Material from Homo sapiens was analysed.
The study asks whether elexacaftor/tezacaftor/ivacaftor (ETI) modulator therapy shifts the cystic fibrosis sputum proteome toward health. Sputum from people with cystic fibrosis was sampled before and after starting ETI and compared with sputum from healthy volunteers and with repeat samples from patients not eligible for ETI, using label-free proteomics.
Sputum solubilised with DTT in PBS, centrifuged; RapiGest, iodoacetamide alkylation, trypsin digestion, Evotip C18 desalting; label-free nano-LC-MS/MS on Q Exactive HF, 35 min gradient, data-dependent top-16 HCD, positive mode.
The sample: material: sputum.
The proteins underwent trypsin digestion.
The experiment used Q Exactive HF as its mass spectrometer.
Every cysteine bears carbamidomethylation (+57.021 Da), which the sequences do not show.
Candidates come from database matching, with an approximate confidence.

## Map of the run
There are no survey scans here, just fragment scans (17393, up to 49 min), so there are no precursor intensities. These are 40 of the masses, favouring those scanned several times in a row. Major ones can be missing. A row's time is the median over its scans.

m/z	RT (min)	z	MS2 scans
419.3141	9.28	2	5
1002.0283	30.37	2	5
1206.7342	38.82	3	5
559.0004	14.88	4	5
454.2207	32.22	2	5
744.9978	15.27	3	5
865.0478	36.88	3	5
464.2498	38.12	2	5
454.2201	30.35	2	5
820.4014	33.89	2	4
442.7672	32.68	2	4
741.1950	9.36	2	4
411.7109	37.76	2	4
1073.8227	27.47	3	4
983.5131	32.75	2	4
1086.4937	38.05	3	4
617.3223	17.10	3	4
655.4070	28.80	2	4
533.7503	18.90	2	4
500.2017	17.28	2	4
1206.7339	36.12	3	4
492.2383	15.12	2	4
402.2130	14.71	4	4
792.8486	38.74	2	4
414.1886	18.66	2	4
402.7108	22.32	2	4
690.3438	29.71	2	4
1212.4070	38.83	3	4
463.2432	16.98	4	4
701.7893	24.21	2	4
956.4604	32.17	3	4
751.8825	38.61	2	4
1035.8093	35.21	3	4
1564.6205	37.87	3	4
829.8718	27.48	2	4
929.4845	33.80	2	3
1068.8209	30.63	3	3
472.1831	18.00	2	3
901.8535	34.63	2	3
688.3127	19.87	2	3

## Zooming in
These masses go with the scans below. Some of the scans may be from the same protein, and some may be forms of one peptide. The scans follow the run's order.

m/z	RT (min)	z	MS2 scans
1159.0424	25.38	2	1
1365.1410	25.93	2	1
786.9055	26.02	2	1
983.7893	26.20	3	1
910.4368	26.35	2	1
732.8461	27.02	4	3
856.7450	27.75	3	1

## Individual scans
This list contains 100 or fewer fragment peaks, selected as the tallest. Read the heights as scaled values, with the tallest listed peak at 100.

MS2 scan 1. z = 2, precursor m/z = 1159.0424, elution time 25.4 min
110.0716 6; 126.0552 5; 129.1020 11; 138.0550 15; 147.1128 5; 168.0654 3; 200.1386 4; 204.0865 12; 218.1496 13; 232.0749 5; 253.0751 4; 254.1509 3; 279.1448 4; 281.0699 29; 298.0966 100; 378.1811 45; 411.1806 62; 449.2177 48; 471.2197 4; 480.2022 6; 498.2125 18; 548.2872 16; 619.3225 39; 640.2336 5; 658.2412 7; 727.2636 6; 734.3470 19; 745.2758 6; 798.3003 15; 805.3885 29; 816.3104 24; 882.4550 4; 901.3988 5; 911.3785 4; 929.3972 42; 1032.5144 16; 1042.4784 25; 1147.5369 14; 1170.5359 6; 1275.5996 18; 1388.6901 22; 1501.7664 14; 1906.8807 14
What it could be:
  CHLSCSALLQDNIADAVACAK (firm)
Ion assignments:
ion	m/z
immonium H	110.0716
y1-H2O	129.1020
y1	147.1128
y2-H2O	200.1386
y2	218.1496
int(AC)	232.0749
b2	298.0966
y3	378.1811
b3	411.1806
y4	449.2177
int(LQDN)	471.2197
b4-H2O	480.2022
b4	498.2125
y5	548.2872
y6	619.3225
b5-H2O	640.2336
b5	658.2412
b6-H2O	727.2636
y7	734.3470
b6	745.2758
b7-H2O	798.3003
y8	805.3885
b7	816.3104
a8	901.3988
b8-H2O	911.3785
b8	929.3972
y10	1032.5144
b9	1042.4784
y11	1147.5369
b10	1170.5359
y12	1275.5996
y13	1388.6901
y14	1501.7664

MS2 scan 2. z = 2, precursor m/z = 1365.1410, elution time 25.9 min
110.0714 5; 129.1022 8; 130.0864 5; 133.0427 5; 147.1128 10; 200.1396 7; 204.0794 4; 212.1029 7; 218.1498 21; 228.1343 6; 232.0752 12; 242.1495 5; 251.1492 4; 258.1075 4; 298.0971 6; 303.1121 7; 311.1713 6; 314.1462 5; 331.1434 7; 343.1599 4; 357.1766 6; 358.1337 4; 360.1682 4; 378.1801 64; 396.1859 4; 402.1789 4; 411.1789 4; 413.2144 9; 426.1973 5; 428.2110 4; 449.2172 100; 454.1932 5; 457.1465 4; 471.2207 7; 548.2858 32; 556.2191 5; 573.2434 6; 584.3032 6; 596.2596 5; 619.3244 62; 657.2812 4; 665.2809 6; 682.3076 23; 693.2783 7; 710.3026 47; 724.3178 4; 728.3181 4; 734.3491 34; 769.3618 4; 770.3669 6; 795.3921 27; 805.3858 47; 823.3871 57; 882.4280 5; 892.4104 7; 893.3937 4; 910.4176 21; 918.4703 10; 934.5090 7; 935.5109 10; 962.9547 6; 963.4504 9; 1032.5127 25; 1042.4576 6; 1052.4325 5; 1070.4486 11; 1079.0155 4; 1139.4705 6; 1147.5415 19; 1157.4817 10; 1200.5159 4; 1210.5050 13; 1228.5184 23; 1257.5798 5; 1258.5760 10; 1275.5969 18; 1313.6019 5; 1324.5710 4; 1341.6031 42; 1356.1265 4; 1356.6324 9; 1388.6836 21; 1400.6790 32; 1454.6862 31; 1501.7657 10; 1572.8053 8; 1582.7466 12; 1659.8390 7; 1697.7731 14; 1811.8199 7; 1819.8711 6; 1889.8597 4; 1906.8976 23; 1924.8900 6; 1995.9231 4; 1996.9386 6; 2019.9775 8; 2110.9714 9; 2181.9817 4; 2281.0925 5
Relative to scan 1, this peptide measures about 412.20 Da heavier. Recurring here: scan 1's y6, y7, y8, y10, y11, y12, y13 and y14. Moved by the same mass: scan 1's b2 to 710.3026 (b7 here), b3 to 823.3871 (b8 here), b4 to 910.4176 (b9 here), b5 to 1070.4486 (b10 here), b6 to 1157.4817 (b11 here).
What it could be:
  GAVNACHLSCSALLQDNIADAVACAK (firm)
Ion assignments:
ion	m/z
immonium H	110.0714
y1-H2O	129.1022
y1-NH3	130.0864
immonium C(cam)	133.0427
y1	147.1128
a3	200.1396
int(AC-CO)	204.0794
y2	218.1498
b3	228.1343
int(AC)	232.0752
int(LQ)	242.1495
int(HL)	251.1492
int(ADA)	258.1075
int(CH)	298.0971
int(ACA)	303.1121
int(VAC)	331.1434
int(DNI)	343.1599
int(LQD)	357.1766
int(QDN)	358.1337
y3-H2O	360.1682
y3	378.1801
b5-NH3	396.1859
int(AVAC)	402.1789
int(CHL)	411.1789
b5	413.2144
y4	449.2172
int(LQDN)	471.2207
y5	548.2858
b6-NH3	556.2191
b6	573.2434
y6	619.3244
a7	682.3076
b7-NH3	693.2783
b7	710.3026
y7	734.3491
a8	795.3921
y8	805.3858
b8	823.3871
a9	882.4280
b9-H2O	892.4104
b9-NH3	893.3937
b9	910.4176
y9	918.4703
b18(2+)	962.9547
b18(2+) isotope	963.4504
y10	1032.5127
a10	1042.4576
b10-H2O	1052.4325
b10	1070.4486
y20(2+)	1079.0155
b11-H2O	1139.4705
y11	1147.5415
b11	1157.4817
a12	1200.5159
b12-H2O	1210.5050
b12	1228.5184
y12-H2O	1257.5798
y12-NH3	1258.5760
y12	1275.5969
a13	1313.6019
b13-NH3	1324.5710
b13	1341.6031
prec-H2O(2+)	1356.1265
prec-NH3(2+)	1356.6324
y13	1388.6836
b14	1454.6862
y14	1501.7657
y15	1572.8053
b15	1582.7466
y16	1659.8390
b16	1697.7731
b17	1811.8199
y17	1819.8711
y18-NH3	1889.8597
y18	1906.8976
b18	1924.8900
b19	1995.9231
b19 isotope	1996.9386
y19	2019.9775
b20	2110.9714
b21	2181.9817

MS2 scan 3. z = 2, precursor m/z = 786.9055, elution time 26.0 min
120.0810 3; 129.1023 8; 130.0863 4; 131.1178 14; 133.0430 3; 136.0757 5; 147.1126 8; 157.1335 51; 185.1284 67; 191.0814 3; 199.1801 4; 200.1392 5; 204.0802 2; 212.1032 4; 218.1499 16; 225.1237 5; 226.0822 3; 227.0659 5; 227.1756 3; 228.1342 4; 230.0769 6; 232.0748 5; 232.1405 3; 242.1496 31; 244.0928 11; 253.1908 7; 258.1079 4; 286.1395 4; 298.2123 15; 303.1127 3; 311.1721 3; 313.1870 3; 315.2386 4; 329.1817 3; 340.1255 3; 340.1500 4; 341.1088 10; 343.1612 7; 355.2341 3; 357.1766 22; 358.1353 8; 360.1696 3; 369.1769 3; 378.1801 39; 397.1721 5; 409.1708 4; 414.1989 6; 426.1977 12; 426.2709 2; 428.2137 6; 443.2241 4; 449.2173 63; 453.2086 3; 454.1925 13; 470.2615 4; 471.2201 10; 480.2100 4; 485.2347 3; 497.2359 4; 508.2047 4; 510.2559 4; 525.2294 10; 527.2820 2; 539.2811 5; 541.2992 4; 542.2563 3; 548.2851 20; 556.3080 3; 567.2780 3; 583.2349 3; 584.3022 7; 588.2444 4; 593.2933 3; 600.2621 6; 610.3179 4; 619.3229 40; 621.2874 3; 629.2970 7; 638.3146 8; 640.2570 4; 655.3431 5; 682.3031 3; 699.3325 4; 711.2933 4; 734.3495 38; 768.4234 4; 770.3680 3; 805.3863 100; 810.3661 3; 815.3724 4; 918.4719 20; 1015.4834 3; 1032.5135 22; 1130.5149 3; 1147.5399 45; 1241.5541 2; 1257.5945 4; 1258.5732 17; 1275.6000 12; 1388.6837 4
Against scan 1, this peptide measures about 744.27 Da lighter. The peaks in common include that scan's y5, y6, y7, y8, y10, y11, y12 and y13. Moved by the same mass: scan 1's b8 to 185.1284 (b2 here), b9 to 298.2123 (b3 here), b10 to 426.2709 (b4 here).
What it could be:
  ALLQDNIADAVACAK (firm)
Ion assignments:
ion	m/z
y1-H2O	129.1023
y1-NH3	130.0863
immonium C(cam)	133.0430
y1	147.1126
a2	157.1335
b2	185.1284
int(LL-CO)	199.1801
y2-H2O	200.1392
int(AC-CO)	204.0802
y2	218.1499
int(LL)	227.1756
int(NI)	228.1342
int(DN)	230.0769
int(AC)	232.0748
int(LQ)	242.1496
int(QD)	244.0928
int(ADA)	258.1079
int(DAV)	286.1395
b3	298.2123
int(ACA)	303.1127
int(DNI)	343.1612
int(LLQ)	355.2341
int(LQD)	357.1766
int(QDN)	358.1353
y3-H2O	360.1696
y3	378.1801
int(DNIA)	414.1989
b4	426.2709
y4	449.2173
int(LLQD)	470.2615
int(LQDN)	471.2201
b5	541.2992
y5	548.2851
y6	619.3229
y12-H2O(2+)	629.2970
b6	655.3431
y7	734.3495
b7	768.4234
y8	805.3863
y9	918.4719
y10-NH3	1015.4834
y10	1032.5135
y11-NH3	1130.5149
y11	1147.5399
y12-H2O	1257.5945
y12-NH3	1258.5732
y12	1275.6000
y13	1388.6837

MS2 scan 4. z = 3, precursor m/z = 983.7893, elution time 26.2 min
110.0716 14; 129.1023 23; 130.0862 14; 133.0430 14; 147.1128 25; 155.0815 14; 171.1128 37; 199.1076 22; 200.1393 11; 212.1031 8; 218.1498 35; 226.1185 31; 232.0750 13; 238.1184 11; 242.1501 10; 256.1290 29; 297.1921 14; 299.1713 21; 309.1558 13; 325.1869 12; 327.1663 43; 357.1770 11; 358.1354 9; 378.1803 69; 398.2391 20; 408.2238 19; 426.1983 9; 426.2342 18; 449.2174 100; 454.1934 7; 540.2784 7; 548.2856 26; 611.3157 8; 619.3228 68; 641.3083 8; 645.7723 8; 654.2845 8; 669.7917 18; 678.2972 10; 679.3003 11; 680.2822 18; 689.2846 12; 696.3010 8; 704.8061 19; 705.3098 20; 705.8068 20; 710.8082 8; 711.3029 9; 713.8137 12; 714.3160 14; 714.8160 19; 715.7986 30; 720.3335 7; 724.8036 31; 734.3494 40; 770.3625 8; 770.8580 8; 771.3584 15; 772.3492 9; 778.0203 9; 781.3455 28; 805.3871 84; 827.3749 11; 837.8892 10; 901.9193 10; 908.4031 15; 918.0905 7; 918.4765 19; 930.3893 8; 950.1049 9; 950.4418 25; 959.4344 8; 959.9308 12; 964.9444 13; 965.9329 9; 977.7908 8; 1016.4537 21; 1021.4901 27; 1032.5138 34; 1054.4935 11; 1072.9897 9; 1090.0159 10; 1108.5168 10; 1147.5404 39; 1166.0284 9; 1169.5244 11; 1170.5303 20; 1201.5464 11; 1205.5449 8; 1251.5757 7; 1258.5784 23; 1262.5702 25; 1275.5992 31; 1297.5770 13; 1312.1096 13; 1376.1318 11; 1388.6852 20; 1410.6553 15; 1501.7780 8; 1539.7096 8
What it could be: no reliable match

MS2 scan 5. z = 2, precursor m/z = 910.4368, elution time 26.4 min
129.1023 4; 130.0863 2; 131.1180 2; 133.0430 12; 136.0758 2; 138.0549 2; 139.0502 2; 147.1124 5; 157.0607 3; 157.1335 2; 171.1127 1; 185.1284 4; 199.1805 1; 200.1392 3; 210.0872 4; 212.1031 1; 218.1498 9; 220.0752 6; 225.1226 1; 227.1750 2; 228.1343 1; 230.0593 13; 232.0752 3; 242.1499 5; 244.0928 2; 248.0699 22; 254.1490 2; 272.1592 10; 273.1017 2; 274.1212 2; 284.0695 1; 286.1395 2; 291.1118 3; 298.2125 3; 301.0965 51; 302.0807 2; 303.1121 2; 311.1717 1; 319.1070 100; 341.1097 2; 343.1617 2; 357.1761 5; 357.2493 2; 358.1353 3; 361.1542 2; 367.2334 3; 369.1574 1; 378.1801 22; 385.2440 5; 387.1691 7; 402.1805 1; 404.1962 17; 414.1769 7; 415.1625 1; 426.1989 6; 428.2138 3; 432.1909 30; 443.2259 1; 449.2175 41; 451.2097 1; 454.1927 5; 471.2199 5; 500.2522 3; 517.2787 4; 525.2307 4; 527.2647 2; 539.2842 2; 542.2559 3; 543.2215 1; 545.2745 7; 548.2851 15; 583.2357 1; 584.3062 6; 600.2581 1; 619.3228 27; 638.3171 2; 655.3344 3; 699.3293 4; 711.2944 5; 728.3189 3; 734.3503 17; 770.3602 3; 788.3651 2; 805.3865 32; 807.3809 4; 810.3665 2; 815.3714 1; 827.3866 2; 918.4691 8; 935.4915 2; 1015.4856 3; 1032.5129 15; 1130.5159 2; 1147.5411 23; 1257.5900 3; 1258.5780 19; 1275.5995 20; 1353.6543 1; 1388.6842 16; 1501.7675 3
Compared with scan 3, the neutral mass is about 247.06 Da heavier. Recurring here: that scan's y6, y7, y8, y9, y10, y11, y12 and y13. Moved by the same mass: that scan's b2 to 432.1909 (b4 here), b3 to 545.2745 (b5 here), b5 to 788.3651 (b7 here), b7 to 1015.4856 (b9 here).
What it could be:
  CSALLQDNIADAVACAK (firm)
Ion assignments:
ion	m/z
y1-H2O	129.1023
y1-NH3	130.0863
a1	133.0430
y1	147.1124
int(AL-CO)	157.1335
int(AV)	171.1127
int(AL)	185.1284
int(LL-CO)	199.1805
y2-H2O	200.1392
y2	218.1498
a2	220.0752
int(LL)	227.1750
int(NI)	228.1343
b2-H2O	230.0593
int(AC)	232.0752
int(LQ)	242.1499
int(QD)	244.0928
b2	248.0699
int(SAL-H2O)	254.1490
int(SAL)	272.1592
int(DAV)	286.1395
a3	291.1118
int(ALL)	298.2125
b3-H2O	301.0965
int(ACA)	303.1121
b3	319.1070
int(DNI)	343.1617
int(LQD)	357.1761
int(QDN)	358.1353
y3-NH3	361.1542
y3	378.1801
int(SALL)	385.2440
int(AVAC)	402.1805
a4	404.1962
b4-H2O	414.1769
b4	432.1909
y4	449.2175
int(LQDN)	471.2199
a5	517.2787
b5-H2O	527.2647
b5	545.2745
y5	548.2851
y6	619.3228
y7	734.3503
b7	788.3651
y8	805.3865
y9	918.4691
b9	1015.4856
y10	1032.5129
y11-NH3	1130.5159
y11	1147.5411
y12-H2O	1257.5900
y12-NH3	1258.5780
y12	1275.5995
b13-H2O	1353.6543
y13	1388.6842
y14	1501.7675

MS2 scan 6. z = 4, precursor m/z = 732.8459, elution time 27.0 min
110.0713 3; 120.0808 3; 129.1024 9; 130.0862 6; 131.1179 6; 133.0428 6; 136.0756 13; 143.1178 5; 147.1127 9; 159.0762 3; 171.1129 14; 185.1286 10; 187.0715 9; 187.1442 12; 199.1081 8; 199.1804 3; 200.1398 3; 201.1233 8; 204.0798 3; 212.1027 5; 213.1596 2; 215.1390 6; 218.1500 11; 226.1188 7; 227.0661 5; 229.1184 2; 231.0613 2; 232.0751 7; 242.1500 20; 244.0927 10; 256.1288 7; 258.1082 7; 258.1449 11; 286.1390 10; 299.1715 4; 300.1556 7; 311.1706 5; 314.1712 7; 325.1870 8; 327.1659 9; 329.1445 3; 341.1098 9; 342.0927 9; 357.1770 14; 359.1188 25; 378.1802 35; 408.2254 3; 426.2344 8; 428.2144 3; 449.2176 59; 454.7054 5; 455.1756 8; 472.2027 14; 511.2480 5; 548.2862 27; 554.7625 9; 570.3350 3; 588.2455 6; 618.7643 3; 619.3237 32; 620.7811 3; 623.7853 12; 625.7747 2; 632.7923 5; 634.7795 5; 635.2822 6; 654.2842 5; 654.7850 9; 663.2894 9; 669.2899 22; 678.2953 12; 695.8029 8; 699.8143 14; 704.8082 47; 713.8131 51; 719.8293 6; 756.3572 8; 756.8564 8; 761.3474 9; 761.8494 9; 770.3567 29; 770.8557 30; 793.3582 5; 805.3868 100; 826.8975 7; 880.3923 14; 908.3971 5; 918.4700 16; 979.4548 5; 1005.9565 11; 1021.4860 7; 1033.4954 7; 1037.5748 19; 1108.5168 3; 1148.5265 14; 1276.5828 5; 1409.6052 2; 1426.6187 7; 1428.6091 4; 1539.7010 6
Against scan 2, this peptide measures about 199.09 Da heavier. Recurring here: that scan's y1, y2, y3, y4, y5, y6, y8 and y9.
What it could be:
  TPGAVNACHLSCSALLQDN(deam)IADAVACAK (firm)
Ion assignments:
ion	m/z
immonium H	110.0713
y1-H2O	129.1024
y1-NH3	130.0862
immonium C(cam)	133.0428
y1	147.1127
int(SA)	159.0762
a2	171.1129
int(AL)	185.1286
int(AD)	187.0715
b2	199.1081
y2-H2O	200.1398
y2-NH3	201.1233
int(AC-CO)	204.0798
y2	218.1500
int(PGA)	226.1188
int(N(deam)I)	229.1184
int(DN(deam))	231.0613
int(AC)	232.0751
int(LQ)	242.1500
int(QD)	244.0927
b3	256.1288
int(ADA)	258.1082
int(DAV)	286.1390
a4	299.1715
int(N(deam)IA)	300.1556
int(PGAV)	325.1870
b4	327.1659
int(LQD)	357.1770
int(QDN(deam))	359.1188
y3	378.1802
b5-H2O	408.2254
b5	426.2344
y4	449.2176
b9(2+)	454.7054
int(LQDN(deam))	472.2027
b10(2+)	511.2480
y5	548.2862
b11(2+)	554.7625
y6	619.3237
b12-H2O(2+)	625.7747
b12(2+)	634.7795
b12(2+) isotope	635.2822
b13-H2O(2+)	669.2899
b13(2+)	678.2953
b14-H2O(2+)	704.8082
b14(2+)	713.8131
b15-H2O(2+)	761.3474
b15-NH3(2+)	761.8494
b15(2+)	770.3567
b15(2+) isotope	770.8557
y8	805.3868
b16(2+)	826.8975
b9	908.3971
y9	918.4700
b19(2+)	1005.9565
b10	1021.4860
y10	1033.4954
b11	1108.5168
y11	1148.5265
y12	1276.5828
b14-NH3	1409.6052
b14	1426.6187
b15	1539.7010

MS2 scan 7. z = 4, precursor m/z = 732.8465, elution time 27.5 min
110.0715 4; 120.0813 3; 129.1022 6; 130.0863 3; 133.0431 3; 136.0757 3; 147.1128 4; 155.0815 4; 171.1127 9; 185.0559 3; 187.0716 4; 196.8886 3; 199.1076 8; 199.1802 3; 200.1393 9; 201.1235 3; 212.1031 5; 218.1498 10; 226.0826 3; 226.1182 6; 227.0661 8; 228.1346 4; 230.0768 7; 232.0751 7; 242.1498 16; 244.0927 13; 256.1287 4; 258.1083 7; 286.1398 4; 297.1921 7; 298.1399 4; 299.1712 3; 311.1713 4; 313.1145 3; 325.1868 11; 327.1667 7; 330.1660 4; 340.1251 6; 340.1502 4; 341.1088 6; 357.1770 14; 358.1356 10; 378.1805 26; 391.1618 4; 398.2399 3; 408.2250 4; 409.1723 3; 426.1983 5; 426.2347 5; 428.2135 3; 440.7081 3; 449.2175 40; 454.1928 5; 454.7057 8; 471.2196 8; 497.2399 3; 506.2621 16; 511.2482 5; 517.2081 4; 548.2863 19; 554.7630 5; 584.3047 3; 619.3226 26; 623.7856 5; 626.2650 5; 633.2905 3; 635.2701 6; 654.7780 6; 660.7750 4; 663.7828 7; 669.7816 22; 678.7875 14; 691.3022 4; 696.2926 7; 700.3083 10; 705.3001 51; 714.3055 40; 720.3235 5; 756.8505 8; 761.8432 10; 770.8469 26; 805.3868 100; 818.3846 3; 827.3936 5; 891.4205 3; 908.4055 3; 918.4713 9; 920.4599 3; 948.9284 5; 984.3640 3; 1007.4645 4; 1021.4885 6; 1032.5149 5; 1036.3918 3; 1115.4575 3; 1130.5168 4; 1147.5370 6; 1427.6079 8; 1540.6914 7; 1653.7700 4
What it could be: no confident match

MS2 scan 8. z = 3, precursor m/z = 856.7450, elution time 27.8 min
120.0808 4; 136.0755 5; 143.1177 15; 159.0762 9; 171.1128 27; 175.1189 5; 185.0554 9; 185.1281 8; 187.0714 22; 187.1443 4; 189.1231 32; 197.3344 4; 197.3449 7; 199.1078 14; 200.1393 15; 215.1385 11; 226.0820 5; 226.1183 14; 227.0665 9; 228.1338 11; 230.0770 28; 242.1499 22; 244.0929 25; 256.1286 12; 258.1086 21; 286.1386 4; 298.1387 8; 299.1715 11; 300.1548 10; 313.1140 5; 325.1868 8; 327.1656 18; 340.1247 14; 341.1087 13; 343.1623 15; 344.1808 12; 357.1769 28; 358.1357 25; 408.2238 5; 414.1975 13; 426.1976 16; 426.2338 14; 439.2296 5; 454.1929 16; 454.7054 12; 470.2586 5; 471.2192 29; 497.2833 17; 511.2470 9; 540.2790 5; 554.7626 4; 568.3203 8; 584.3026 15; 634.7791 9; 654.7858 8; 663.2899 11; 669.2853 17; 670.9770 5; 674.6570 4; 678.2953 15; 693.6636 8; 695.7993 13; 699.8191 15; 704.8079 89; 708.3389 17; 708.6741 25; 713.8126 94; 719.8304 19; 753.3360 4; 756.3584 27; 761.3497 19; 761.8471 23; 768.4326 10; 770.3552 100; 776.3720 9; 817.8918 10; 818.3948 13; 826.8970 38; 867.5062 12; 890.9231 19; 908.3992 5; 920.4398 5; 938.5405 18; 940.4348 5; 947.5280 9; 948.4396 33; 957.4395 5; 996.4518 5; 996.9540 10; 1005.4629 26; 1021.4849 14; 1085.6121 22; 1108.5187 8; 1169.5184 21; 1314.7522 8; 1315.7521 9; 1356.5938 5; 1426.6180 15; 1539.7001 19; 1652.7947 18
Compared with scan 6, the neutral mass is about 360.14 Da lighter. Shared peaks include that scan's b11(2+), b12(2+), b13(2+), b14, b14(2+), b15, b15(2+) and b16(2+).
What it could be:
  TPGAVNACHLSCSALLQDNIADAVA (firm)
Ion assignments:
ion	m/z
int(SA)	159.0762
a2	171.1128
int(AL)	185.1281
int(AD)	187.0714
y2	189.1231
b2	199.1078
int(PGA)	226.1183
a3	228.1338
int(DN)	230.0770
y3-H2O	242.1499
int(QD)	244.0929
b3	256.1286
int(ADA)	258.1086
int(DAV)	286.1386
a4	299.1715
int(IAD)	300.1548
int(PGAV)	325.1868
b4	327.1656
int(DNI)	343.1623
y4-H2O	357.1769
int(QDN)	358.1357
b5-H2O	408.2238
int(DNIA)	414.1975
b5	426.2338
int(PGAVN)	439.2296
b9(2+)	454.7054
int(LLQD)	470.2586
int(LQDN)	471.2192
b10(2+)	511.2470
b6	540.2790
b11(2+)	554.7626
b12(2+)	634.7791
b13-H2O(2+)	669.2853
b13(2+)	678.2953
b14-H2O(2+)	704.8079
b14(2+)	713.8126
b8-H2O	753.3360
b15-H2O(2+)	761.3497
b15-NH3(2+)	761.8471
b15(2+)	770.3552
b16-H2O(2+)	817.8918
b16-H2O(2+) isotope	818.3948
b16(2+)	826.8970
b17(2+)	890.9231
b9	908.3992
b18(2+)	948.4396
b19-H2O(2+)	996.4518
b19-NH3(2+)	996.9540
b19(2+)	1005.4629
b10	1021.4849
b11	1108.5187
b14	1426.6180
b15	1539.7001
b16	1652.7947

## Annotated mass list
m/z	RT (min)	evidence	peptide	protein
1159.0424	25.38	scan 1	CHLSCSALLQDNIADAVACAK	LYZ
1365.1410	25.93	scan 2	GAVNACHLSCSALLQDNIADAVACAK	LYZ
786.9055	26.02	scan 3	ALLQDNIADAVACAK	LYZ
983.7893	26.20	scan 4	unknown	-
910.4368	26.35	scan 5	CSALLQDNIADAVACAK	LYZ
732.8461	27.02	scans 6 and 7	TPGAVNACHLSCSALLQDN(deam)IADAVACAK	LYZ
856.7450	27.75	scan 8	TPGAVNACHLSCSALLQDNIADAVA	LYZ

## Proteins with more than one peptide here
- Scans 1, 2, 3, 5, 6 and 8: 6 peptides of Lysozyme C (LYZ, P61626). These scans cover residues 88-115 of its 148 residues.